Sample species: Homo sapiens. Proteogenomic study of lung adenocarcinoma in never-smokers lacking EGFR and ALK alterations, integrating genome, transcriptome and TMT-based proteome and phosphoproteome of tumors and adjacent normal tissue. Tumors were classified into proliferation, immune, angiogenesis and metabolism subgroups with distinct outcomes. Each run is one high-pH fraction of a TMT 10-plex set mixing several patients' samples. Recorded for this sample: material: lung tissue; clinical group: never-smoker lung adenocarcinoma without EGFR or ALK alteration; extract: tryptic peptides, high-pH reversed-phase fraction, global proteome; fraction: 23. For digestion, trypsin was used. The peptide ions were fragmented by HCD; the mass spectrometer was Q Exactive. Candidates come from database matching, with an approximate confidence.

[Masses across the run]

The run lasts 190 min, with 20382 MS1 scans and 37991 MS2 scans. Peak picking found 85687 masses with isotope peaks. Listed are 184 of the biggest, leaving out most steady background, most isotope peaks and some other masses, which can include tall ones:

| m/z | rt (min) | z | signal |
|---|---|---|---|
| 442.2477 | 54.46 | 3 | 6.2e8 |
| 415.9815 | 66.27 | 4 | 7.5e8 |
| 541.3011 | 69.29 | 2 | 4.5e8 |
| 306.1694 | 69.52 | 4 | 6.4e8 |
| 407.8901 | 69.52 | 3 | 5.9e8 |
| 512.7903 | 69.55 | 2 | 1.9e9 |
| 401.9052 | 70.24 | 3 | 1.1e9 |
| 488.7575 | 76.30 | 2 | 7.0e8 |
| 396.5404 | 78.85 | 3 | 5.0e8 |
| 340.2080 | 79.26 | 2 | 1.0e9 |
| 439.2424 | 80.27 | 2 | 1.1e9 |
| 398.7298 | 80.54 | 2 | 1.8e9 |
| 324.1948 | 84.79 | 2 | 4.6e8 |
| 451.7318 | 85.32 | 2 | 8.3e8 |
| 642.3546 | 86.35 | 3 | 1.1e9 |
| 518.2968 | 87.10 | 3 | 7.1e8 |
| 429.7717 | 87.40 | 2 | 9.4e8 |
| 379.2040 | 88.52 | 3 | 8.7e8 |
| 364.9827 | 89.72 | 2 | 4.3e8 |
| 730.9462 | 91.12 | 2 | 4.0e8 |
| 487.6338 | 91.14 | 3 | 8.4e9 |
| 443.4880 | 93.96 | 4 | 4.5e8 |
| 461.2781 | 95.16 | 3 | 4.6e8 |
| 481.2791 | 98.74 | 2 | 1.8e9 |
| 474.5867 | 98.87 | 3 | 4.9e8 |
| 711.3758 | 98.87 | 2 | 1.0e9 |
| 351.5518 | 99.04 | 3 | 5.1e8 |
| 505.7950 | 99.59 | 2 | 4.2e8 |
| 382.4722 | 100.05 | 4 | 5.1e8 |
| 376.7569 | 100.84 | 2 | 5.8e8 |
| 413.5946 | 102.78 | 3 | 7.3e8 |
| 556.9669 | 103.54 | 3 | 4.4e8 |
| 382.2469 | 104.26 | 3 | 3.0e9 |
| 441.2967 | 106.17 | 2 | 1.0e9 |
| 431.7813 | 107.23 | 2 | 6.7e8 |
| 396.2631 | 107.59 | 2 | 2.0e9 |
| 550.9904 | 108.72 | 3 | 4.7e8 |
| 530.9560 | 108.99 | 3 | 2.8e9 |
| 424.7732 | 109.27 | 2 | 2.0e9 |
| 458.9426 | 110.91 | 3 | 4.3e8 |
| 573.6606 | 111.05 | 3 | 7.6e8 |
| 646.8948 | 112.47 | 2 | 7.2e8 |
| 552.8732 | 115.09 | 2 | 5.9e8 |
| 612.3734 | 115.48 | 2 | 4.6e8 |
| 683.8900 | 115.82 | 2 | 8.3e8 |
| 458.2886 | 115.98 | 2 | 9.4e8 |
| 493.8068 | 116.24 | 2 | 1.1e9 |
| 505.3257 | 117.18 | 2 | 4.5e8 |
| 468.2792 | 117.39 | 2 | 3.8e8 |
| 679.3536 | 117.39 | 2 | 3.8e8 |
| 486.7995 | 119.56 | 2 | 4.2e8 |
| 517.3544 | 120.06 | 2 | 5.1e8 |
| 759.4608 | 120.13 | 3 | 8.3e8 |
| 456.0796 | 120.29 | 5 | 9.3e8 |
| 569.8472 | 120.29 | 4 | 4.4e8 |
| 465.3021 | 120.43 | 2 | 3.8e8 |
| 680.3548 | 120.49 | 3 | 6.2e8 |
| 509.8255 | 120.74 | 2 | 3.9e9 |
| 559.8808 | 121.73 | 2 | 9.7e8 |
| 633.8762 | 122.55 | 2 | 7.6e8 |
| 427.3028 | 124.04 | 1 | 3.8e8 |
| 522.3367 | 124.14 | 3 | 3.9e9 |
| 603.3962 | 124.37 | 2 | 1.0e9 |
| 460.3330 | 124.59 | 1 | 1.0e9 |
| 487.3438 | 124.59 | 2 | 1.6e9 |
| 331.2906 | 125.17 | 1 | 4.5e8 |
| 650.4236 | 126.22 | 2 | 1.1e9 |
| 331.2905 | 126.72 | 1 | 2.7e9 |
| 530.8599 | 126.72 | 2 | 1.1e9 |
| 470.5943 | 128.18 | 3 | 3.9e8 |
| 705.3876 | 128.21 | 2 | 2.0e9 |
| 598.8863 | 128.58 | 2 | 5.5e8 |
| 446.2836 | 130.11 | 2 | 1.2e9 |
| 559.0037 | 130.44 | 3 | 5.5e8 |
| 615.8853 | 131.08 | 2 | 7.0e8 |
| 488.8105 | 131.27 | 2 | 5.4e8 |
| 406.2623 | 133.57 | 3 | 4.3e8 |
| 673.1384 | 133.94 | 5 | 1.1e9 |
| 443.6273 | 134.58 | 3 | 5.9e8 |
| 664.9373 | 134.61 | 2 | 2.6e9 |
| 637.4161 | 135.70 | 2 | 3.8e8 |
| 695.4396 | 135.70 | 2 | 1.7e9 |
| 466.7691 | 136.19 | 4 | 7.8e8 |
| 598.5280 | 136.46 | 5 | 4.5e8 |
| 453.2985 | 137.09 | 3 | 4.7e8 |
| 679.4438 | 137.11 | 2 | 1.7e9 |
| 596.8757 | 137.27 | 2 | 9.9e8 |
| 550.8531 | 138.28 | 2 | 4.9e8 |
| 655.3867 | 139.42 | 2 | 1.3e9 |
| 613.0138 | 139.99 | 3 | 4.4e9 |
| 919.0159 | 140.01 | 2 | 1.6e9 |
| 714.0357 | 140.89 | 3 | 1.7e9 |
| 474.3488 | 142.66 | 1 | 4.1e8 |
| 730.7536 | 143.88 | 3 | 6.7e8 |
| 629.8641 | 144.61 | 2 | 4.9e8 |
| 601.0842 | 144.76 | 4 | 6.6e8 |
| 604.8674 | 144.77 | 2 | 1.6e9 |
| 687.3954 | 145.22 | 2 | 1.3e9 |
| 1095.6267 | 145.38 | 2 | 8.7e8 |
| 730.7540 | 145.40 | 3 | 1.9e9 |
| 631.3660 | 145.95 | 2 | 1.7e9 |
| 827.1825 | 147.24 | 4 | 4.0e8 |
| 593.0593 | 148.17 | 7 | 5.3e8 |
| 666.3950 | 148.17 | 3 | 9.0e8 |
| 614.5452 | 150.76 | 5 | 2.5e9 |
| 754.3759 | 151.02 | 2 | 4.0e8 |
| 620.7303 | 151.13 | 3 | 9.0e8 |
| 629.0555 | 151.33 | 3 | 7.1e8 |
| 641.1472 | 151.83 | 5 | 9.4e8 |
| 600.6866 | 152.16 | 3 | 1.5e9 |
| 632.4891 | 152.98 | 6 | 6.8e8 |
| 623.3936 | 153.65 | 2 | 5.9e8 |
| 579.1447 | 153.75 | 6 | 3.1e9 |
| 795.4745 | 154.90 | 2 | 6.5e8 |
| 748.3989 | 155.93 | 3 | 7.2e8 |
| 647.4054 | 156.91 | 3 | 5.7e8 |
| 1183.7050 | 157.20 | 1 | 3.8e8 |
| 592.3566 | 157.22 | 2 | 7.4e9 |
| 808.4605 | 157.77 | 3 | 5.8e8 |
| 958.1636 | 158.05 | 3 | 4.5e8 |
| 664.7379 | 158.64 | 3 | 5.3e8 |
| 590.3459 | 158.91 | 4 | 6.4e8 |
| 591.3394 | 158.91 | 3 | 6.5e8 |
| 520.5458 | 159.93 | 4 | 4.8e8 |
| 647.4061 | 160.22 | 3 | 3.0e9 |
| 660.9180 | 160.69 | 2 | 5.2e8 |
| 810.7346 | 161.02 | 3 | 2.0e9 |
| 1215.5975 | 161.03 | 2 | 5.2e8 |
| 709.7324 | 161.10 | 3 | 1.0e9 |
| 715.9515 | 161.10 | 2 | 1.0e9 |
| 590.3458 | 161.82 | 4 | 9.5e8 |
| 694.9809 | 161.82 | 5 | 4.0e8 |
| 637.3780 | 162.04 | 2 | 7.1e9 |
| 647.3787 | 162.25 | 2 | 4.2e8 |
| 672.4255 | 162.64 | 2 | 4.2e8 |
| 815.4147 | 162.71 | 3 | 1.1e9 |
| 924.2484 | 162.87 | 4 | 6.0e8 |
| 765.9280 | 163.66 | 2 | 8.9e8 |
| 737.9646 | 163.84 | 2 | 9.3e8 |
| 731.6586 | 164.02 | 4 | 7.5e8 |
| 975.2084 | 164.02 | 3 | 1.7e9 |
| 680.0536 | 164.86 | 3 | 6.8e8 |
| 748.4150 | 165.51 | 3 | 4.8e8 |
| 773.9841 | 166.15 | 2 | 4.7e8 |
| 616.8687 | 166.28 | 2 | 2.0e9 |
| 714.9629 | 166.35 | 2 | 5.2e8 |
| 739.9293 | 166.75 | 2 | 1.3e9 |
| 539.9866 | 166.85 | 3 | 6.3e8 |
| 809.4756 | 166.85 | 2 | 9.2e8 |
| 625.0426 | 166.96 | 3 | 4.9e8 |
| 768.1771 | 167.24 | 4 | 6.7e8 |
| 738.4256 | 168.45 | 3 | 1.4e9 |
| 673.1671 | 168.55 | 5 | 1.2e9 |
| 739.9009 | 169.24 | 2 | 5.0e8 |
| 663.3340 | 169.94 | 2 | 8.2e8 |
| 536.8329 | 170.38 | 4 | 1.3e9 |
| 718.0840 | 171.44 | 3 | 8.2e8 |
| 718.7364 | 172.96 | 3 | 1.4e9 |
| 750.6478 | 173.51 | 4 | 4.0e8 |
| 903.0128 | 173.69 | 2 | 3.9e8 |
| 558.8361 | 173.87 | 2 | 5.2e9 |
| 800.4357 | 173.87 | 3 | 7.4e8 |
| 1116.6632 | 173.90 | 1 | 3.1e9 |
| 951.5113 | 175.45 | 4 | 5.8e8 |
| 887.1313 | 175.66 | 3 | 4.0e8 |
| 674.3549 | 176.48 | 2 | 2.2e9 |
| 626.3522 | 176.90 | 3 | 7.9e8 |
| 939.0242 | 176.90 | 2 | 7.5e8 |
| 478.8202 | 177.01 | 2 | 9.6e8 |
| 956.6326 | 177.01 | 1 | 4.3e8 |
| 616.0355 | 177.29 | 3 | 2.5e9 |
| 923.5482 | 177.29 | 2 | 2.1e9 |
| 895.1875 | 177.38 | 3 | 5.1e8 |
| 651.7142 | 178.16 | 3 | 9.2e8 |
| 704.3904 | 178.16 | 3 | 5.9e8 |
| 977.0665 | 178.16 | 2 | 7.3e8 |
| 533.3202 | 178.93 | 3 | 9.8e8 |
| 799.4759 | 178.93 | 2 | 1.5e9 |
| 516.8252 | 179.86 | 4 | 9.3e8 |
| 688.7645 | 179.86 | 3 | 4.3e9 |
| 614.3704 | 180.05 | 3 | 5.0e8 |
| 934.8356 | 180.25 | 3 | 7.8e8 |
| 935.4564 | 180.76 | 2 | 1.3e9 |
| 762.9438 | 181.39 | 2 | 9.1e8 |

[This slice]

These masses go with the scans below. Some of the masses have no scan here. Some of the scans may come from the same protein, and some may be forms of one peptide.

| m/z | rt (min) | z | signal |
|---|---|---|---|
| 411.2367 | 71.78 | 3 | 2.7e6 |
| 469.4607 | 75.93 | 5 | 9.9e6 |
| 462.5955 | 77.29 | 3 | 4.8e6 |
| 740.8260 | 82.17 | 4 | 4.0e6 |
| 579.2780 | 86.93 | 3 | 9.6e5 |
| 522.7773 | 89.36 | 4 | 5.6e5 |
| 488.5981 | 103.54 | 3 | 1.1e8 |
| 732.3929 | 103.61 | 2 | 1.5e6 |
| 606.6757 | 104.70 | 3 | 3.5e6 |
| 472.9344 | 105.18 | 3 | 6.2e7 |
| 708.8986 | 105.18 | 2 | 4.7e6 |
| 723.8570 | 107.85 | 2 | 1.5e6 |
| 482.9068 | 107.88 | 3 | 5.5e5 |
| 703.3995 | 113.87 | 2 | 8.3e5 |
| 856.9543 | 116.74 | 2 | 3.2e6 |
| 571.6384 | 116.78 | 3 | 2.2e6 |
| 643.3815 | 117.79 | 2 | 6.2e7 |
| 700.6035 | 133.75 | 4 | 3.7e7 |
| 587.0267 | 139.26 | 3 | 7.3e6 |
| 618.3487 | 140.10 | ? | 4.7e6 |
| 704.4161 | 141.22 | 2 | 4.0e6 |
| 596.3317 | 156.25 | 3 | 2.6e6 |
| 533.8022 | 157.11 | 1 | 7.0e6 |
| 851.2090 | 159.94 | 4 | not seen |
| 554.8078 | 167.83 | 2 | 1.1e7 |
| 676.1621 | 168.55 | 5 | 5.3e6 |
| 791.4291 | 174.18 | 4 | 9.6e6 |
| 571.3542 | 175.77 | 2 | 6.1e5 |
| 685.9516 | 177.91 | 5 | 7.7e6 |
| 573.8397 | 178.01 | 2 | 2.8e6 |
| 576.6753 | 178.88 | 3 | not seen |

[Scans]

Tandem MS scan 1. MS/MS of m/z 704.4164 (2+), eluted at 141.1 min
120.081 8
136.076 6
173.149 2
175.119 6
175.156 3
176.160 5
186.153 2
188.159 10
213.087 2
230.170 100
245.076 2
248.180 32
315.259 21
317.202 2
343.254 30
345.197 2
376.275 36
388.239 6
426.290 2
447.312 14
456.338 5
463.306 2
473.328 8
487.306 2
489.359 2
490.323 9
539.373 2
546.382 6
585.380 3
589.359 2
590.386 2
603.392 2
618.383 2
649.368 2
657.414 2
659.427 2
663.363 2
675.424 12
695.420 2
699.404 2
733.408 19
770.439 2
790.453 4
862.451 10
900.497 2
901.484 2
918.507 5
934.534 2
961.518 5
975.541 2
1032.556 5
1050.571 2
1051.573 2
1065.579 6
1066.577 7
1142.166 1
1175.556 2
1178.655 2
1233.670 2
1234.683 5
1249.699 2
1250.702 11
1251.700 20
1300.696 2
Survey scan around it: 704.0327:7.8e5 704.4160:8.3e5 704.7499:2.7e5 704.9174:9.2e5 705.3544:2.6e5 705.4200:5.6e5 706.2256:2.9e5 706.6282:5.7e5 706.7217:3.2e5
Best candidate: (+229.16)-LFQDEVAK(+229.16) [0.99]
Protein: Plectin (PLEC, Q15149)
Peak assignments:
- 230.170: intact tag
- 376.275: y1
- 343.254: b1
- 315.259: a1
- 733.408: b4
- 447.312: y2
- 675.424: y4
- 862.451: b5
- 490.323: b2
- 120.081: imm. F
- 1066.577: y7 M+1
- 546.382: y3
- 1065.579: y7
- 918.507: y6
- 961.518: b6
- 1032.556: b7
- 790.453: y5
- 657.414: y4-H2O
- 901.484: y6-NH3
- 618.383: b3
- 590.386: a3
- 245.076: int(DE)
- 900.497: y6-H2O

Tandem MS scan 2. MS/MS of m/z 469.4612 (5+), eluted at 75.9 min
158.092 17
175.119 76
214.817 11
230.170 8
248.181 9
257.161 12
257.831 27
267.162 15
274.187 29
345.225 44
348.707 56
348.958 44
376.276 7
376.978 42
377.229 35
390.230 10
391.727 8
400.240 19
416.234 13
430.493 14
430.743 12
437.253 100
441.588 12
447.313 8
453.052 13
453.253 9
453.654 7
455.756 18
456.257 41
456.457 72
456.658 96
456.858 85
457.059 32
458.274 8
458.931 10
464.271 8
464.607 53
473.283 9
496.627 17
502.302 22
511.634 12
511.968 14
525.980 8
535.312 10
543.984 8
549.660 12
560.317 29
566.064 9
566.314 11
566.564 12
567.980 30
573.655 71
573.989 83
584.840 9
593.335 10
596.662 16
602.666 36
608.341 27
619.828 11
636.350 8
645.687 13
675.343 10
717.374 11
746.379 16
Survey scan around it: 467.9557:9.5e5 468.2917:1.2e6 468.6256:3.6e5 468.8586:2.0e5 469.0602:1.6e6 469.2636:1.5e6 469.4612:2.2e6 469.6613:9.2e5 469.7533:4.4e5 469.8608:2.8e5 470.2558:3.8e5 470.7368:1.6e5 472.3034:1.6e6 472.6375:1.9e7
Best candidate: (+229.16)-RRQEQIQAM(+15.99)PLADSQAVR with an M+1 precursor [0.80] / (+229.16)-RRQEQIQAMP(+15.99)LADSQAVR with an M+1 precursor [0.10]
Protein: Plectin (PLEC, Q15149)
Peak assignments, taking the likeliest candidate:
- 456.658: prec-CH4SO^5 M+1
- 456.858: prec-CH4SO^5 M+2
- 175.119: y1
- 456.457: prec-CH4SO^5
- 345.225: y3
- 456.257: y4-NH3
- 457.059: prec-CH4SO^5 M+3
- 274.187: y2
- 560.317: y5
- 400.240: b4++
- 455.756: b5-NH3++
- 158.092: y1-NH3
- 746.379: y7
- 267.162: b4+++
- 257.161: y2-NH3
- 675.343: y6
- 390.230: b7+++
- 473.283: y4
- 584.840: b7++
- 391.727: b4-NH3++
- 464.271: b5++
- 230.170: intact tag

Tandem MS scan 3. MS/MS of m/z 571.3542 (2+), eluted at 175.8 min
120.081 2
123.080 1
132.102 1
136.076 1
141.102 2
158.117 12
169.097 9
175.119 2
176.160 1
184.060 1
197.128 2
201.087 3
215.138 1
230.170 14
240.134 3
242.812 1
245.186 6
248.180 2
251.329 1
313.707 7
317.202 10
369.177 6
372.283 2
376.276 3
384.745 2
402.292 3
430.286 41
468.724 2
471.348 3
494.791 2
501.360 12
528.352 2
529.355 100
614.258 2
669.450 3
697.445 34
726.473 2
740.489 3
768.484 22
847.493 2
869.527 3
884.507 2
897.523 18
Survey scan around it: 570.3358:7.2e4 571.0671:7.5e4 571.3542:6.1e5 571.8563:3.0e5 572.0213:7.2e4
Best candidate: (+229.16)-SLVPAAELL [0.99]
Protein: Plectin (PLEC, Q15149)
Peak assignments:
- 529.355: b3
- 430.286: b2
- 697.445: b5
- 768.484: b6
- 897.523: b7
- 230.170: intact tag
- 501.360: a3
- 317.202: b1
- 169.097: int(PA)
- 369.177: int(PAAE)
- 245.186: y2
- 669.450: a5
- 201.087: int(AE)
- 740.489: a6
- 869.527: a7
- 240.134: int(PAA)
- 402.292: a2
- 141.102: int(PA-CO)
- 197.128: int(VP)
- 132.102: y1

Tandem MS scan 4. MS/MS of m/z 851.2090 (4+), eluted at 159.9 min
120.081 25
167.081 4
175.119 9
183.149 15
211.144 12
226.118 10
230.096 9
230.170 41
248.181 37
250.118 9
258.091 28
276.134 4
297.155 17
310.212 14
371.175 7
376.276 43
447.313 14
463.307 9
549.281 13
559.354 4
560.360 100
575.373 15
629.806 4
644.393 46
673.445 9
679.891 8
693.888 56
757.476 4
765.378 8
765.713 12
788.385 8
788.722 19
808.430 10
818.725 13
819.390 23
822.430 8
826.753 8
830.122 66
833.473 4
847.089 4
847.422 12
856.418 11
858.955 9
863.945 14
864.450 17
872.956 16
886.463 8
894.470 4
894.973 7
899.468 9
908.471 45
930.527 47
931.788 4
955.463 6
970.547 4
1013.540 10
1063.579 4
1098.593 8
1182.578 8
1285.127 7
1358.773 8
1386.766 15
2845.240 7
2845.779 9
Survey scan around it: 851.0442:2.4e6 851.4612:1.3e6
Best candidate: (+229.16)-SVLRPSQFGGQPC(+57.02)TAPLVAFQPC(+57.02)IPSK(+229.16) with an M+1 precursor [0.55] / (+229.16)-SVLRPSQFGGQPC(+57.02)TAPLVAFQ(+0.98)PC(+57.02)IPSK(+229.16) [0.35]
Protein: Complement component C6 (C6, P13671)
Peak assignments, taking the likeliest candidate:
- 560.360: y3
- 693.888: b11++
- 930.527: y6
- 908.471: b15++
- 376.276: y1
- 230.170: intact tag
- 258.091: int(PC(+57.02))
- 120.081: imm. F
- 864.450: b14-H2O++ M+1
- 872.956: b14++
- 183.149: int(PL-CO)
- 1386.766: b11
- 863.945: b14-H2O++
- 310.212: int(PLV)
- 211.144: int(PL)
- 226.118: int(QP)
- 1013.540: b17++
- 463.307: y2
- 673.445: y4
- 230.096: int(PC(+57.02)-CO)
- 899.468: b15-H2O++
- 822.430: b13++
- 1358.773: a11
- 1098.593: b19++
- 371.175: int(PC(+57.02)I)
- 833.473: y5
- 276.134: int(QF)

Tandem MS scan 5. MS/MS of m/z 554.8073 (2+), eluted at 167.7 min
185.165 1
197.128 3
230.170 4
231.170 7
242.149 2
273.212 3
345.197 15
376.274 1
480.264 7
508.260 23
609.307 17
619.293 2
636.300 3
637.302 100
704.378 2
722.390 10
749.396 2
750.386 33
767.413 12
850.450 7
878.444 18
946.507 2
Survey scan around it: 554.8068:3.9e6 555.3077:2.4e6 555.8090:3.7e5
Best candidate: (+229.16)-DYELQLV [0.95]
Protein: Plectin (PLEC, Q15149)
Peak assignments:
- 637.302: b3
- 750.386: b4
- 508.260: b2
- 878.444: b5
- 609.307: a3
- 345.197: b1
- 722.390: a4
- 231.170: y2
- 480.264: a2
- 850.450: a5
- 230.170: intact tag
- 619.293: b3-H2O
- 242.149: int(LQ)

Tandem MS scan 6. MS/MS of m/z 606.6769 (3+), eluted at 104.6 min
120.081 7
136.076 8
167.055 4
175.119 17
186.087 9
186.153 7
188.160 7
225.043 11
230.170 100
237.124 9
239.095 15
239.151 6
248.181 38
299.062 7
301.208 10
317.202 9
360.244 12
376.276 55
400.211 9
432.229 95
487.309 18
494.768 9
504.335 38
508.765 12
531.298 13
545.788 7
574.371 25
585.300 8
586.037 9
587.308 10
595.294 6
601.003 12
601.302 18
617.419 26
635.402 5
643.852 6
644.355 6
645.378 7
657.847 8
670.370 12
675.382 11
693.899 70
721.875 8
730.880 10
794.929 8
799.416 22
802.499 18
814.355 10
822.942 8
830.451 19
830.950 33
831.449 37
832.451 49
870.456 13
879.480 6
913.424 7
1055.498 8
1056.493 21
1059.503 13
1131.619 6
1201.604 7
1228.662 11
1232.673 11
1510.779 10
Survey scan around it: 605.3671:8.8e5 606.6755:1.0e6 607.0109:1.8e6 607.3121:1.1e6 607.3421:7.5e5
Best candidate: (+229.16)-SDVREAEGQLQK(+229.16) [0.99]
Protein: Plectin (PLEC, Q15149)
Peak assignments:
- 230.170: intact tag
- 432.229: b2
- 693.899: y10++
- 376.276: y1
- 504.335: y2
- 617.419: y3
- 799.416: b5-NH3
- 487.309: y2-NH3
- 802.499: y5
- 601.302: b9++
- 531.298: b3
- 870.456: b6-NH3
- 601.003: prec-NH3+++
- 508.765: b7++
- 670.370: b4-NH3
- 186.087: int(GQ)
- 317.202: b1
- 400.211: b5-NH3++
- 721.875: b11++
- 657.847: b10++
- 1201.604: b9
- 1131.619: y8

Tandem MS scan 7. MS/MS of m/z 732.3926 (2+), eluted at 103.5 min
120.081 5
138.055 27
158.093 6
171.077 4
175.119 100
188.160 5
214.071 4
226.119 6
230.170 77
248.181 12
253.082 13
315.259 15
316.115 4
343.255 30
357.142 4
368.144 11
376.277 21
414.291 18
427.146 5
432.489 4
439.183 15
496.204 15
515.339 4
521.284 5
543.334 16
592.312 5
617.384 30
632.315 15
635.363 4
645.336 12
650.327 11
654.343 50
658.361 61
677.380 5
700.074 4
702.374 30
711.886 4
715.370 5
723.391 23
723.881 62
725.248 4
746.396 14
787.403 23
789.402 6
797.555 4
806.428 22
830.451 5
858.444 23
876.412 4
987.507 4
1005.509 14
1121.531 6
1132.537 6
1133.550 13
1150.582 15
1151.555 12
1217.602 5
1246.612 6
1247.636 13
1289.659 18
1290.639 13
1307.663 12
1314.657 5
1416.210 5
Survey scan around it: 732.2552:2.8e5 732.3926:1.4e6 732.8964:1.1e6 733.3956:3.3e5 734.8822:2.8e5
Best candidate: (+229.16)-LAEDEAFQRR [0.99]
Protein: Plectin (PLEC, Q15149)
Peak assignments:
- 175.119: y1
- 230.170: intact tag
- 723.881: prec-NH3++
- 658.361: b4
- 343.255: b1
- 723.391: prec-H2O++
- 858.444: b6
- 787.403: b5
- 806.428: y6
- 1289.659: b9
- 414.291: b2
- 543.334: b3
- 315.259: a1
- 1005.509: b7
- 645.336: b9++
- 789.402: y6-NH3
- 1121.531: y9
- 158.093: y1-NH3
- 677.380: y5
- 120.081: imm. F
- 316.115: int(AED)
- 987.507: b7-H2O
- 515.339: a3

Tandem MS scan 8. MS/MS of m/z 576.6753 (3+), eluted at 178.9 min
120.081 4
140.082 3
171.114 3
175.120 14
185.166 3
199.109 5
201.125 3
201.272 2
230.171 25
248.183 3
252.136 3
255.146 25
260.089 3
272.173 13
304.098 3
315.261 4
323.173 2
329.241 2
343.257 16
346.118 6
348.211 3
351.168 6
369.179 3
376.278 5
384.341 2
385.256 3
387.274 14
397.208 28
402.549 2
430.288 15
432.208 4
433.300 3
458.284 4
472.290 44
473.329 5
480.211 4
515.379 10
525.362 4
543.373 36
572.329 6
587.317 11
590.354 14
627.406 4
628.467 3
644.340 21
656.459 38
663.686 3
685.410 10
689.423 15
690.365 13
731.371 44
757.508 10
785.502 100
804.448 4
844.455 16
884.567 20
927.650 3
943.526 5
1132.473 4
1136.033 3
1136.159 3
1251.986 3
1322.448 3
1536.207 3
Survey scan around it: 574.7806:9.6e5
Best candidate: (+229.16)-ISLLEVLSGDSLPR [0.99]
Protein: Plectin (PLEC, Q15149)
Peak assignments:
- 785.502: b5
- 472.290: y4
- 731.371: y7
- 656.459: b4
- 543.373: b3
- 255.146: y2-NH3
- 230.171: intact tag
- 644.340: y6
- 884.567: b6
- 343.257: b1
- 844.455: y8
- 430.288: b2
- 175.120: y1
- 272.173: y2
- 587.317: y5
- 757.508: a5
- 515.379: a3
- 943.526: y9
- 315.261: a1
- 525.362: b3-H2O
- 628.467: a4
- 201.125: int(SL)
- 260.089: int(SGD)
- 385.256: y3

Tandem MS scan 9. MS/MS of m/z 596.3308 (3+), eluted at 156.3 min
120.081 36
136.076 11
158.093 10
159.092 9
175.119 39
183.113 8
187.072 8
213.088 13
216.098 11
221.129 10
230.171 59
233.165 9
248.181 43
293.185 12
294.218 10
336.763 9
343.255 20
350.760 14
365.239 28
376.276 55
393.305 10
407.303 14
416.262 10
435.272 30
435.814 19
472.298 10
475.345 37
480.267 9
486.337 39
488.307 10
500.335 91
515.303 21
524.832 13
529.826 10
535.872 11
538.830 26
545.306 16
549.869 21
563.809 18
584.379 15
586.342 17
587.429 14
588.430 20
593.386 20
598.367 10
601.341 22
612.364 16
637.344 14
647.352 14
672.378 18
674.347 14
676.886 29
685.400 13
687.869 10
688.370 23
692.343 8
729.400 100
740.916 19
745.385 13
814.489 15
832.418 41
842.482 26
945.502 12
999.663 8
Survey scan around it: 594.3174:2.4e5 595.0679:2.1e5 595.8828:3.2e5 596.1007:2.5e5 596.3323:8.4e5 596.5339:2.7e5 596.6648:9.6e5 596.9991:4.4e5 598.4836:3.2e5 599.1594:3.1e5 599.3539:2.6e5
Best candidate: (+229.16)-LQ(+0.98)EAGILSAEELQR [0.99]
Protein: Plectin (PLEC, Q15149)
Peak assignments:
- 729.400: b5
- 230.171: intact tag
- 832.418: y7
- 175.119: y1
- 842.482: b6
- 601.341: b3
- 343.255: b1
- 672.378: b4
- 545.306: y4
- 814.489: a6
- 674.347: y5
- 745.385: y6
- 945.502: y8
- 416.262: y3
- 472.298: b2
- 158.093: y1-NH3

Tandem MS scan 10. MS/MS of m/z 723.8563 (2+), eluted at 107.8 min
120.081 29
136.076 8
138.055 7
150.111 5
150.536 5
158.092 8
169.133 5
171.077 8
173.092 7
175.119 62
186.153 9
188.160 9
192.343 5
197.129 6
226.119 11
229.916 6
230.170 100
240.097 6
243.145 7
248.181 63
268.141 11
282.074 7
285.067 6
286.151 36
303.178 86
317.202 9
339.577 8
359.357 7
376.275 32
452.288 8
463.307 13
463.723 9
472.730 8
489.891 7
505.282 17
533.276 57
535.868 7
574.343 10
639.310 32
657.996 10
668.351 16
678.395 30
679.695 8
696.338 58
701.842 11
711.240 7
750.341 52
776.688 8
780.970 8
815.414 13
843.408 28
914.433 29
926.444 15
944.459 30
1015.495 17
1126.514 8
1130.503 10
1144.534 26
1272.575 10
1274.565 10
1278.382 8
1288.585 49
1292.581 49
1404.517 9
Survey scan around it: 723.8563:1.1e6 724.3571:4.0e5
Best candidate: (+229.16)-SSEYFTAEQR [0.99]
Protein: Plectin (PLEC, Q15149)
Peak assignments:
- 230.170: intact tag
- 303.178: y2
- 175.119: y1
- 696.338: b4
- 533.276: b3
- 286.151: y2-NH3
- 944.459: b6
- 120.081: imm. F
- 914.433: y7
- 843.408: b5
- 1144.534: b8
- 1015.495: b7
- 505.282: a3
- 926.444: b6-H2O
- 815.414: a5
- 1130.503: y9
- 317.202: b1
- 136.076: imm. Y
- 158.092: y1-NH3
- 1126.514: b8-H2O
- 173.092: int(TA)

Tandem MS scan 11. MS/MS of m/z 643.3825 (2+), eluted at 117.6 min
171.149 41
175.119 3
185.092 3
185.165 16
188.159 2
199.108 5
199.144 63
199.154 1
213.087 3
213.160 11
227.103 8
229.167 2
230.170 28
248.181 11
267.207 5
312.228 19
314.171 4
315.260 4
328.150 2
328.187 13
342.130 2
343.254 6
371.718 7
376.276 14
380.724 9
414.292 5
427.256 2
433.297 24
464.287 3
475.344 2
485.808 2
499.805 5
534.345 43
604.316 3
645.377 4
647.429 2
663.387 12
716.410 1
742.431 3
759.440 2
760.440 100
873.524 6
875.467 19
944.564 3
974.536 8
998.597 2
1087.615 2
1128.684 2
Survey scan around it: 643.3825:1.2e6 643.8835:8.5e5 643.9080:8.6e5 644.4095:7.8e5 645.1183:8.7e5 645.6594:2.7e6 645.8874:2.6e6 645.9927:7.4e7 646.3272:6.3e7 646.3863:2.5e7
Best candidate: VVIVDPETGK(+229.16) [0.99]
Protein: Plectin (PLEC, Q15149)
Peak assignments:
- 760.440: y5
- 199.144: b2
- 534.345: y3
- 171.149: a2
- 230.170: intact tag
- 433.297: y2
- 312.228: b3
- 875.467: y6
- 185.165: int(VI-CO)
- 376.276: y1
- 328.187: int(IVD)
- 663.387: y4
- 213.160: int(VI)
- 380.724: y5++
- 227.103: int(PE)
- 974.536: y7
- 371.718: y5-H2O++
- 199.108: int(PE-CO)
- 645.377: y4-H2O
- 213.087: int(DP)
- 185.092: int(DP-CO)
- 742.431: y5-H2O
- 328.150: int(PET)
- 1087.615: y8
- 342.130: int(DPE)
- 427.256: int(VIVD)

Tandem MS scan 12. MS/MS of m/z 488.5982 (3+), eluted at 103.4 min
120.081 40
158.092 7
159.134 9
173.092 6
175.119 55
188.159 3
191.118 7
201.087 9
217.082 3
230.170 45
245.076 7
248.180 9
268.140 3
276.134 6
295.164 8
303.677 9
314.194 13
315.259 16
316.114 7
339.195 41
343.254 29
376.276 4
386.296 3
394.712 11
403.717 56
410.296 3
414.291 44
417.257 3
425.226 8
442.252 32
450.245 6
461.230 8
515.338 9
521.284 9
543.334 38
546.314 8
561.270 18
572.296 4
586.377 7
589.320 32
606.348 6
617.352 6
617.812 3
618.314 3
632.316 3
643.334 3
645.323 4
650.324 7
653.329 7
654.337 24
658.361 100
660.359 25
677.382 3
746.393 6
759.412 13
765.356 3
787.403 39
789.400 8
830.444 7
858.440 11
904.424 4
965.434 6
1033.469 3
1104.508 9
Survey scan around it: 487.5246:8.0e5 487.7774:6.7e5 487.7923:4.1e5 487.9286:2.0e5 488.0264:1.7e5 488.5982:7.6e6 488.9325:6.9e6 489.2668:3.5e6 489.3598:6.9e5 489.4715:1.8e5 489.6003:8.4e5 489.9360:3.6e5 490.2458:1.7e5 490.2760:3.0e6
Same neutral mass as scan 7, at another charge and at about the same time. Shared peaks include that scan's b1, b2, b3, b4, b5, b6, y1 and y5.
Best candidate: (+229.16)-LAEDEAFQRR [0.99]
Protein: Plectin (PLEC, Q15149)
Peak assignments:
- 658.361: b4
- 403.717: y6++
- 175.119: y1
- 230.170: intact tag
- 414.291: b2
- 339.195: y5++
- 120.081: imm. F
- 787.403: b5
- 543.334: b3
- 442.252: y3-NH3
- 589.320: y4-NH3
- 343.254: b1
- 660.359: y5-NH3
- 561.270: y9++
- 315.259: a1
- 314.194: y2-NH3
- 759.412: a5
- 858.440: b6
- 394.712: y6-H2O++
- 1104.508: y9-NH3
- 201.087: int(AE)
- 515.338: a3
- 303.677: y4++
- 461.230: y7++
- 789.400: y6-NH3
- 295.164: y4-NH3++
- 245.076: int(ED)
- 316.114: int(AED)
- 158.092: y1-NH3
- 830.444: a6
- 173.092: int(AE-CO)
- 276.134: int(FQ)
- 606.348: y4
- 904.424: y7-NH3
- 677.382: y5
- 386.296: a2
- 1033.469: y8-NH3
- 217.082: int(ED-CO)

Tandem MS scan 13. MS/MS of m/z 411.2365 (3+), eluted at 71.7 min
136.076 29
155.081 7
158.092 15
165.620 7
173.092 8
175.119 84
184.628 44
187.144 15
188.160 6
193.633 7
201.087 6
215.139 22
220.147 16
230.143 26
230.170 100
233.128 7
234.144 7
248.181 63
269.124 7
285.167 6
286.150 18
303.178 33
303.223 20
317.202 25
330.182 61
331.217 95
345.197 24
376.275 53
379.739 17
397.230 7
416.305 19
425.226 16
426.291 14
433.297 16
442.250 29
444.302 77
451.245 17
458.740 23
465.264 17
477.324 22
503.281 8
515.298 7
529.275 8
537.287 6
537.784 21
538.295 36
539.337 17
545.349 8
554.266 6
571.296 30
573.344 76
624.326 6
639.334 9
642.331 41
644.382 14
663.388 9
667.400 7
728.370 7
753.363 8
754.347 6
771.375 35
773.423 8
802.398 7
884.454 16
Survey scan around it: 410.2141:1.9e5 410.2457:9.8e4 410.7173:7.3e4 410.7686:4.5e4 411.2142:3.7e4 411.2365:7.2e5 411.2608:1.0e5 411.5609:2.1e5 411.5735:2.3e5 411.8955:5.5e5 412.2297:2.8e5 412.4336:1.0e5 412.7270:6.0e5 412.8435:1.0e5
Best candidate: (+229.16)-TLEAERQR [0.99]
Protein: Plectin (PLEC, Q15149)
Peak assignments:
- 230.170: intact tag
- 331.217: b1
- 175.119: y1
- 444.302: b2
- 573.344: b3
- 330.182: y5++
- 642.331: y5-NH3
- 771.375: y6-NH3
- 303.178: y2
- 571.296: y4-NH3
- 442.250: y3-NH3
- 230.143: y3++
- 303.223: a1
- 416.305: a2
- 286.150: y2-NH3
- 451.245: y7++
- 465.264: b6++
- 884.454: y7-NH3
- 158.092: y1-NH3
- 644.382: b4
- 426.291: b2-H2O
- 545.349: a3
- 773.423: b5
- 173.092: int(EA-CO)
- 201.087: int(EA)
- 285.167: y2-H2O

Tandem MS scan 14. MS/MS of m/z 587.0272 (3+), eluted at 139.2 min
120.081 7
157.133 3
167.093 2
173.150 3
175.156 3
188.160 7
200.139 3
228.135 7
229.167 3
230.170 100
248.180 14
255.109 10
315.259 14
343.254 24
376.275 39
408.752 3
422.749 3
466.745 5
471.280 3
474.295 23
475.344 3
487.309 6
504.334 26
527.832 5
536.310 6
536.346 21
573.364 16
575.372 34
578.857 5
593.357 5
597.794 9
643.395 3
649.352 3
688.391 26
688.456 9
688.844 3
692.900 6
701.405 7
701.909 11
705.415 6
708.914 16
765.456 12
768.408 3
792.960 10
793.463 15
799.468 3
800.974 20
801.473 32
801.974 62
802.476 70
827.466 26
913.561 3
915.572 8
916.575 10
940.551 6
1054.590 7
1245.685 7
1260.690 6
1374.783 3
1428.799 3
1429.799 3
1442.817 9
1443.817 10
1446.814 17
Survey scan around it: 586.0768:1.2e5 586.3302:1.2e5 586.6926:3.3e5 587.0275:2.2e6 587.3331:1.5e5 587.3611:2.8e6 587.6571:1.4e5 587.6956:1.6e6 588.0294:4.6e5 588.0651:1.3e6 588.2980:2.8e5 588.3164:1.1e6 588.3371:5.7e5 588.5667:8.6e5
Best candidate: (+229.16)-IMVDRINLAQK(+229.16) [0.99]
Protein: Plectin (PLEC, Q15149)
Peak assignments:
- 230.170: intact tag
- 376.275: y1
- 575.372: y3
- 827.466: b5-NH3
- 688.391: b4
- 504.334: y2
- 343.254: b1
- 474.295: b2
- 536.346: y7++
- 708.914: y10++
- 573.364: b3
- 315.259: a1
- 688.456: y4
- 1054.590: b7-NH3
- 536.310: b7++
- 487.309: y2-NH3
- 940.551: b6-NH3
- 527.832: y7-NH3++
- 643.395: y9++
- 422.749: b5++

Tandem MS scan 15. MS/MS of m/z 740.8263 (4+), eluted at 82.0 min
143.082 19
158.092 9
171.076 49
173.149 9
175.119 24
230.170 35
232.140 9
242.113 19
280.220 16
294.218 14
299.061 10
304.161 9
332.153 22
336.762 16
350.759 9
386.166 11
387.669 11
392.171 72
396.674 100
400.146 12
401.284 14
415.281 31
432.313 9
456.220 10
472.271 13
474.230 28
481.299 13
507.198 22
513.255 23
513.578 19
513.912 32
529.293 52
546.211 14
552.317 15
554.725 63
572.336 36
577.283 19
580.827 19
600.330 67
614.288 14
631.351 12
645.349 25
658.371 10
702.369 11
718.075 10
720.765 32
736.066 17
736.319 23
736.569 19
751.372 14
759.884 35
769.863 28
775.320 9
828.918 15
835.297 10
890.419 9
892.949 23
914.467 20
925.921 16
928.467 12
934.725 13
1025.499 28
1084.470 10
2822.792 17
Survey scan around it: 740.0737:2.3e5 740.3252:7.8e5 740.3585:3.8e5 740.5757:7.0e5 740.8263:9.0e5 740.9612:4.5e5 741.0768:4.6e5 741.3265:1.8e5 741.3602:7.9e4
Best candidate: (+229.16)-K(+229.16)LEC(+57.02)NGENDC(+57.02)GDNSDERDC(+57.02)GR with an M+2 precursor [0.99]
Protein: Complement component C6 (C6, P13671)
Peak assignments:
- 396.674: y6++
- 392.171: y3
- 554.725: y9++
- 230.170: intact tag
- 759.884: b9++
- 720.765: y12++
- 415.281: b3++
- 645.349: b7++
- 175.119: y1
- 736.319: prec-NH3++++ M+1
- 507.198: y4
- 332.153: y5++
- 736.569: prec-NH3++++ M+2
- 580.827: b6++
- 736.066: prec-NH3++++
- 925.921: b12++
- 552.317: b5++
- 546.211: y9-NH3++
- 751.372: b9-NH3++
- 294.218: b1++
- 387.669: y6-H2O++
- 702.369: b8++
- 835.297: y14++
- 350.759: b2++
- 232.140: y2
- 158.092: y1-NH3
- 775.320: y6-NH3

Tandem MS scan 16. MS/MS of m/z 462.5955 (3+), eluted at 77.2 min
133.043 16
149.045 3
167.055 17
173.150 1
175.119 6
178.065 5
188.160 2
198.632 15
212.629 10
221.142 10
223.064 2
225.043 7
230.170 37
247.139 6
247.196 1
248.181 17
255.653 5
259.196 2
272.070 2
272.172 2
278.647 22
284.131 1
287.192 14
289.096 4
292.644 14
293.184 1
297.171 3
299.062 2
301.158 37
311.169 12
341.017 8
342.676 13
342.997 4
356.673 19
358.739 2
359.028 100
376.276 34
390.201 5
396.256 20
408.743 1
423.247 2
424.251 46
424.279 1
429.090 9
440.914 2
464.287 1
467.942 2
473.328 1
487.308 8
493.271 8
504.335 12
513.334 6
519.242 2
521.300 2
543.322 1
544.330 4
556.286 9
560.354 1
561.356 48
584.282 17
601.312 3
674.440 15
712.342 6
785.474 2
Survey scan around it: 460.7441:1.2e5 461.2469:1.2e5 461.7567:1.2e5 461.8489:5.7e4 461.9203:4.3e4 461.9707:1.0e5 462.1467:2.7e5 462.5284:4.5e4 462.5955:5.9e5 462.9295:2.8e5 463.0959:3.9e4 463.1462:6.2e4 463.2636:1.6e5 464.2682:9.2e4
Best candidate: (+229.16)-GHC(+57.02)QLGQK(+229.16) [0.99]
Protein: Complement component C6 (C6, P13671)
Peak assignments:
- 561.356: y3
- 424.251: b2
- 230.170: intact tag
- 376.276: y1
- 396.256: a2
- 356.673: b4++
- 584.282: b3
- 133.043: imm. C(cam)
- 674.440: y4
- 287.192: b1
- 292.644: b3++
- 504.335: y2
- 212.629: b2++
- 556.286: a3
- 487.308: y2-NH3
- 712.342: b4
- 544.330: y3-NH3
- 289.096: int(C(+57.02)Q)
- 785.474: y5-NH3
- 259.196: a1

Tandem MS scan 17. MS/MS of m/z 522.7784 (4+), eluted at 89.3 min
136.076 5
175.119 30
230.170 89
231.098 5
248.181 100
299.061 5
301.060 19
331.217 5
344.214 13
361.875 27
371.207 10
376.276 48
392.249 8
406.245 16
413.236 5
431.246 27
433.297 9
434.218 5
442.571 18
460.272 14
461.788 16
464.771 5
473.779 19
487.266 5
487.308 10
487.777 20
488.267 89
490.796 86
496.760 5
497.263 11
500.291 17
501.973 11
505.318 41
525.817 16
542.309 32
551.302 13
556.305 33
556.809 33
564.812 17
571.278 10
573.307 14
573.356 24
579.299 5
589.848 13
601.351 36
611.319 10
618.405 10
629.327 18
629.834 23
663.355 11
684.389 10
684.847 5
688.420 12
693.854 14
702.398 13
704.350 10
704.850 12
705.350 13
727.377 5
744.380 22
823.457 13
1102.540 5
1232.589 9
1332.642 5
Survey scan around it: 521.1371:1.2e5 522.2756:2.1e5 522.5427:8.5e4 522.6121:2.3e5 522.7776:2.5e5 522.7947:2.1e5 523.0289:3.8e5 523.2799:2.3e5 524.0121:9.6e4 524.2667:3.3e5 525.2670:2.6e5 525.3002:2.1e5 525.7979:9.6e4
Best candidate: (+229.16)-NSGLTEEEAK(+229.16)HC(+57.02)VR [0.99]
Protein: Complement component C6 (C6, P13671)
Peak assignments:
- 230.170: intact tag
- 488.267: b3
- 601.351: b4
- 175.119: y1
- 431.246: b2
- 573.356: a4
- 629.834: y8++ M+1
- 744.380: y10++
- 629.327: y8++
- 500.291: y6++
- 564.812: y7++
- 693.854: y9++
- 460.272: a3
- 344.214: b1
- 702.398: b5
- 571.278: y4
- 684.389: b5-H2O
- 434.218: y3
- 464.771: y5++
- 684.847: y9-H2O++
- 413.236: b2-H2O

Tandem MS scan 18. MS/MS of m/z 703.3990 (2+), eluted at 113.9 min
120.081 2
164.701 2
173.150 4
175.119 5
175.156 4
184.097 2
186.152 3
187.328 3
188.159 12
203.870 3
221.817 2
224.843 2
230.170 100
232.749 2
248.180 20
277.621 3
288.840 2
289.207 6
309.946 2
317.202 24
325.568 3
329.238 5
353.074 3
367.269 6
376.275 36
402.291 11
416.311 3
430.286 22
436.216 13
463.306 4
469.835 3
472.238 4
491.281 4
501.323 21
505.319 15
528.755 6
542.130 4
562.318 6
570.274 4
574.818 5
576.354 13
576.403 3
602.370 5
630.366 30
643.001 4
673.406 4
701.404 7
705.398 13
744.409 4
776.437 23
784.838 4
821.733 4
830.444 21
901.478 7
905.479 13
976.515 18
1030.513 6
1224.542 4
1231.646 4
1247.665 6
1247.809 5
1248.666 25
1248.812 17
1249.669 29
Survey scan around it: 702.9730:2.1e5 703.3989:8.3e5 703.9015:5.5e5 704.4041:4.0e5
Best candidate: (+229.16)-SLAQ(+0.98)AEAEK(+229.16) [0.99]
Protein: Plectin (PLEC, Q15149)
Peak assignments:
- 230.170: intact tag
- 376.275: y1
- 630.366: b4
- 317.202: b1
- 776.437: y5
- 430.286: b2
- 830.444: b6
- 501.323: b3
- 976.515: y7
- 505.319: y2
- 905.479: y6
- 576.354: y3
- 705.398: y4
- 402.291: a2
- 901.478: b7
- 701.404: b5
- 289.207: a1
- 602.370: a4
- 673.406: a5

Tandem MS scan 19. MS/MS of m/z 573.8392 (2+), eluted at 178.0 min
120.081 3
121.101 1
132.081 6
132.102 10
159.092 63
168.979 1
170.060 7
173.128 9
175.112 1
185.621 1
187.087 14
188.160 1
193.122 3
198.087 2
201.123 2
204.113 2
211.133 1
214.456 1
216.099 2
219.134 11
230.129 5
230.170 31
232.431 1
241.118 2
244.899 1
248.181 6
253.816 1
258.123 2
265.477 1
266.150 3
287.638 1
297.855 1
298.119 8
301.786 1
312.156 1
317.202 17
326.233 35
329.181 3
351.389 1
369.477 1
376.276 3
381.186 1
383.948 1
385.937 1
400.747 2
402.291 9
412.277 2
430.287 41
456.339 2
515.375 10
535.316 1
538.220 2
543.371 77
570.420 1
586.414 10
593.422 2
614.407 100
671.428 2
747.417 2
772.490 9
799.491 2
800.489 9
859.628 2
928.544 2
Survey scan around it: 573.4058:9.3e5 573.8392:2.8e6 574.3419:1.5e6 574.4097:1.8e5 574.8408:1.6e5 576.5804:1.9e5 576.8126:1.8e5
Best candidate: (+229.16)-SLLAWQSL [0.99]
Protein: Plectin (PLEC, Q15149)
Peak assignments:
- 614.407: b4
- 543.371: b3
- 159.092: imm. W
- 430.287: b2
- 230.170: intact tag
- 317.202: b1
- 219.134: y2
- 586.414: a4
- 515.375: a3
- 132.102: y1
- 800.489: b5
- 402.291: a2
- 772.490: a5
- 230.129: int(AW-CO)
- 329.181: y3-H2O
- 258.123: int(AW)
- 198.087: int(QS-H2O)
- 928.544: b6
- 412.277: b2-H2O
- 201.123: y2-H2O
- 216.099: int(QS)

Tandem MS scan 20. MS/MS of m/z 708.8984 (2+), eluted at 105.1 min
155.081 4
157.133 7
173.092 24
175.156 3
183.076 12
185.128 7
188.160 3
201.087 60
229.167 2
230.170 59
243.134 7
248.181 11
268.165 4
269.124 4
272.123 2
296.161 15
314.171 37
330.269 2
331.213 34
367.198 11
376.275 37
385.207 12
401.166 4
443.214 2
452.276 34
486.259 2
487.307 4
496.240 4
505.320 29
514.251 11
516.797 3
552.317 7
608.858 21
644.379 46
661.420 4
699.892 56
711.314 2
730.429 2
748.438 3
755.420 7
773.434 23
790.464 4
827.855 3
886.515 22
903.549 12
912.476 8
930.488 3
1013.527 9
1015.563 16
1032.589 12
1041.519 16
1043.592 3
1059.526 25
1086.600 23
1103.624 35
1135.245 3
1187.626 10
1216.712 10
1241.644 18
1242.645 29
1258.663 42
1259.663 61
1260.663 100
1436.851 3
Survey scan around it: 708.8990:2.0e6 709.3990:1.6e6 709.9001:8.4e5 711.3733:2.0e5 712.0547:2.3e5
Best candidate: EAIAELEREK(+229.16) [0.99]
Protein: Plectin (PLEC, Q15149)
Peak assignments:
- 201.087: b2
- 230.170: intact tag
- 699.892: prec-H2O++
- 644.379: y9++
- 376.275: y1
- 314.171: b3
- 1103.624: y7
- 452.276: y5++
- 505.320: y2
- 173.092: a2
- 773.434: y4-NH3
- 1086.600: y7-NH3
- 886.515: y5-NH3
- 608.858: y8++
- 1015.563: y6-NH3
- 1041.519: b9
- 296.161: b3-H2O
- 385.207: b4
- 903.549: y5
- 1032.589: y6
- 183.076: b2-H2O
- 514.251: b5
- 367.198: b4-H2O
- 1216.712: y8
- 1013.527: a9
- 912.476: b8
- 157.133: int(AI-CO)
- 552.317: y7++
- 243.134: int(EL)
- 185.128: int(AI)
- 790.464: y4
- 496.240: b5-H2O
- 487.307: y2-H2O
- 661.420: y3
- 516.797: y6++
- 443.214: int(AELE)
- 486.259: a5

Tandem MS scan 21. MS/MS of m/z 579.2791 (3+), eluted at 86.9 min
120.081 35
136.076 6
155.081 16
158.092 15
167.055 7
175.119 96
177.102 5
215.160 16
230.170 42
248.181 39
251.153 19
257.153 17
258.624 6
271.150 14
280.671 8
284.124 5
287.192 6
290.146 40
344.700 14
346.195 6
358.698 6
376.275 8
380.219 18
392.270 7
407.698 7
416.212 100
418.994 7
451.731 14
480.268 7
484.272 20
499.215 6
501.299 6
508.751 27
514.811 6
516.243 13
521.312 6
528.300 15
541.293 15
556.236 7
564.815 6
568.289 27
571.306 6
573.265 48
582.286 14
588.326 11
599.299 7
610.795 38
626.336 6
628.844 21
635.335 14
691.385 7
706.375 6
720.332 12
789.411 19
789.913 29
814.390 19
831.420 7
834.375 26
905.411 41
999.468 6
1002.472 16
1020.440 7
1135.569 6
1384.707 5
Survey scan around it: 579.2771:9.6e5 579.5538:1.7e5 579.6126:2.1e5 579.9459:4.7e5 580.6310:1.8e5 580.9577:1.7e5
Best candidate: (+229.16)-RDSQDAGGFGPEDR [0.99]
Protein: Plectin (PLEC, Q15149)
Peak assignments:
- 416.212: b5++
- 175.119: y1
- 573.265: y5
- 230.170: intact tag
- 905.411: y9
- 290.146: y2
- 610.795: b10++
- 120.081: imm. F
- 508.751: b8++
- 834.375: y8
- 484.272: b2-NH3
- 814.390: b5-NH3
- 251.153: b2++
- 155.081: int(GP)
- 158.092: y1-NH3
- 582.286: b9++
- 451.731: b6++
- 516.243: y4
- 720.332: y6
- 588.326: b3
- 1020.440: y10
- 407.698: b5-NH3++
- 831.420: b5
- 556.236: y5-NH3
- 999.468: b8-NH3
- 571.306: b3-NH3
- 501.299: b2
- 258.624: y4++
- 358.698: b4++
- 499.215: y4-NH3
- 284.124: int(GPE)

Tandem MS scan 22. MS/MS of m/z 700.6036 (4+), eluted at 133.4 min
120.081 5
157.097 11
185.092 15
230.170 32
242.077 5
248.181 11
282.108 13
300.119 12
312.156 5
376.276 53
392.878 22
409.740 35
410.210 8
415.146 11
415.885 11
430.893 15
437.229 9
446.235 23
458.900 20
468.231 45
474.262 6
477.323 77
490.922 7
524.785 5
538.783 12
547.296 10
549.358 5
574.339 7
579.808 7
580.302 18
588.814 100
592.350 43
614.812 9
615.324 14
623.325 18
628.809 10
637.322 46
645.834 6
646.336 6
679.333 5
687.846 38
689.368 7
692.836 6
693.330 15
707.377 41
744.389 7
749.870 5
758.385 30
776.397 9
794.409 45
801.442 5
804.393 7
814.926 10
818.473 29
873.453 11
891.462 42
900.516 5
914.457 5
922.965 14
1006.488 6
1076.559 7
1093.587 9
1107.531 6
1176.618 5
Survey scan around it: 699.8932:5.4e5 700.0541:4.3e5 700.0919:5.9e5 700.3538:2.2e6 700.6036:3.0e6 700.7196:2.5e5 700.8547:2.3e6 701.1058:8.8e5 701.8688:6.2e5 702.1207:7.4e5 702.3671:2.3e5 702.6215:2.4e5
Best candidate: (+229.16)-RGLFDEEM(+15.99)NEILTDPSDDTK(+229.16) [0.90]
Protein: Plectin (PLEC, Q15149)
Peak assignments:
- 477.323: y2
- 376.276: y1
- 794.409: y5
- 592.350: y3
- 891.462: y6
- 707.377: y4
- 409.740: b5++
- 230.170: intact tag
- 818.473: b5
- 446.235: y6++
- 185.092: int(PS)
- 282.108: int(DPS-H2O)
- 538.783: b7++
- 300.119: int(DPS)
- 873.453: y6-H2O
- 157.097: int(PS-CO)
- 415.146: int(DPSD)
- 437.229: y6-H2O++
- 776.397: y5-H2O
- 574.339: y3-H2O
- 1076.559: b7
- 689.368: y4-H2O
- 1006.488: y7
- 1107.531: y8
- 474.262: b6++
- 801.442: b5-NH3
- 120.081: imm. F

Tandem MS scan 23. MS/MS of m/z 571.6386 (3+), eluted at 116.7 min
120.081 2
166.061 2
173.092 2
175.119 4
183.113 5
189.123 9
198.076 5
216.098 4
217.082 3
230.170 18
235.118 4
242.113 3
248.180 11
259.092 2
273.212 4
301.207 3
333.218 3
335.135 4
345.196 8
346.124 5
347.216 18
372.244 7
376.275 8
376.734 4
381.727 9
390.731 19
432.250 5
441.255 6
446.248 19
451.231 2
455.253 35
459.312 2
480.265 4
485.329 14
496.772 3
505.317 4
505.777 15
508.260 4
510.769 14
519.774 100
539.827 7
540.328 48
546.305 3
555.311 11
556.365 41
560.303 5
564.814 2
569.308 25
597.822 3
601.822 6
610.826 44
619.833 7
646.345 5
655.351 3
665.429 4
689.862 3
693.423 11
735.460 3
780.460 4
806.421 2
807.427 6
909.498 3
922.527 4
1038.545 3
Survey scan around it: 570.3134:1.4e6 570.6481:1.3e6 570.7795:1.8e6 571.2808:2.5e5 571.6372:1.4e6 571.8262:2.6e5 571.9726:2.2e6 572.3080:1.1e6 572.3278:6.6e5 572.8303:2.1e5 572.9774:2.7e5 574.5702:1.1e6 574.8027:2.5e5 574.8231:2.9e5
Best candidate: (+229.16)-AALAHSEEVTASQVA [0.99]
Protein: Plectin (PLEC, Q15149)
Peak assignments:
- 519.774: b8++
- 610.826: b10-H2O++
- 556.365: b4
- 455.253: b7++
- 569.308: b9++
- 446.248: b7-H2O++
- 390.731: b6++
- 347.216: b5++
- 230.170: intact tag
- 485.329: b3
- 510.769: b8-H2O++
- 693.423: b5
- 381.727: b6-H2O++
- 189.123: y2
- 372.244: b2
- 619.833: b10++
- 646.345: b11-H2O++
- 560.303: b9-H2O++
- 346.124: int(SEE)
- 216.098: int(SQ)
- 780.460: b6
- 273.212: a1
- 665.429: a5
- 217.082: int(SE)
- 1038.545: b8
- 655.351: b11++
- 301.207: b1
- 909.498: b7
- 689.862: b12-H2O++
- 173.092: int(TA)
- 259.092: int(EE)

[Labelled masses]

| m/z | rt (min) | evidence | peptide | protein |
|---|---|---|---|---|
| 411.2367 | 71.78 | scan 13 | (+229.16)-TLEAERQR | PLEC |
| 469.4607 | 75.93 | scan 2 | (+229.16)-RRQEQIQAM(+15.99)PLADSQAVR with an M+1 precursor (site uncertain) | PLEC |
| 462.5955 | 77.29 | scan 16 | (+229.16)-GHC(+57.02)QLGQK(+229.16) | C6 |
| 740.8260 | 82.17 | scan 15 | (+229.16)-K(+229.16)LEC(+57.02)NGENDC(+57.02)GDNSDERDC(+57.02)GR with an M+2 precursor | C6 |
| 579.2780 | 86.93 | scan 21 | (+229.16)-RDSQDAGGFGPEDR | PLEC |
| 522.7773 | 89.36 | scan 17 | (+229.16)-NSGLTEEEAK(+229.16)HC(+57.02)VR | C6 |
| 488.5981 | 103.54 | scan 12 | (+229.16)-LAEDEAFQRR | PLEC |
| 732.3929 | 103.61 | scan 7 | (+229.16)-LAEDEAFQRR | PLEC |
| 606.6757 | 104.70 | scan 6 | (+229.16)-SDVREAEGQLQK(+229.16) | PLEC |
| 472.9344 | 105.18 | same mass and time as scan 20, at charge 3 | EAIAELEREK(+229.16) | PLEC |
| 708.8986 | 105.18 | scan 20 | EAIAELEREK(+229.16) | PLEC |
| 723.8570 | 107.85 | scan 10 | (+229.16)-SSEYFTAEQR | PLEC |
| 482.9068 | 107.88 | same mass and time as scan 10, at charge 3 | (+229.16)-SSEYFTAEQR | PLEC |
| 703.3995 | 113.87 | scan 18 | (+229.16)-SLAQ(+0.98)AEAEK(+229.16) | PLEC |
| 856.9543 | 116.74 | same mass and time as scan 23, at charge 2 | (+229.16)-AALAHSEEVTASQVA | PLEC |
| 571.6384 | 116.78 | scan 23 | (+229.16)-AALAHSEEVTASQVA | PLEC |
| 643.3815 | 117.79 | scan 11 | VVIVDPETGK(+229.16) | PLEC |
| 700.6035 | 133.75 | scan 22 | (+229.16)-RGLFDEEM(+15.99)NEILTDPSDDTK(+229.16) | PLEC |
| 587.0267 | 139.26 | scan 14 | (+229.16)-IMVDRINLAQK(+229.16) | PLEC |
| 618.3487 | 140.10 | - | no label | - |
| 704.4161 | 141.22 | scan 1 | (+229.16)-LFQDEVAK(+229.16) | PLEC |
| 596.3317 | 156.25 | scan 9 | (+229.16)-LQ(+0.98)EAGILSAEELQR | PLEC |
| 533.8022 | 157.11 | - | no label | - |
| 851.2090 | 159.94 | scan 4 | (+229.16)-SVLRPSQFGGQPC(+57.02)TAPLVAFQPC(+57.02)IPSK(+229.16) with an M+1 precursor (uncertain) | C6 |
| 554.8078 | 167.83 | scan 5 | (+229.16)-DYELQLV | PLEC |
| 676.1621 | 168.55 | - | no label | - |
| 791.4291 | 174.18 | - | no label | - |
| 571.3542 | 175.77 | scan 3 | (+229.16)-SLVPAAELL | PLEC |
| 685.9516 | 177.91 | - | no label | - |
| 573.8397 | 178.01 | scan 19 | (+229.16)-SLLAWQSL | PLEC |
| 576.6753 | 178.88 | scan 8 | (+229.16)-ISLLEVLSGDSLPR | PLEC |

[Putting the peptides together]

- Scans 1, 2, 3, 5, 6, 7, 8, 9, 10, 11, 12, 13, 14, 18, 19, 20, 21, 22 and 23: 18 peptides of Plectin (PLEC, Q15149). These scans cover residues 214-227, 866-877, 1029-1036, 1075-1088, 1365-1382, 1418-1424, 1793-1801, 2006-2015, 2504-2511, 2587-2596, 2656-2663, 2744-2758, 2795-2808, 3116-3124, 3395-3404, 4206-4225, 4278-4287 and 4481-4491 of its 4684 residues.
- Scans 4, 15, 16 and 17: 4 peptides of Complement component C6 (C6, P13671). These scans cover residues 105-131, 155-175, 388-401 and 771-778 of its 934 residues.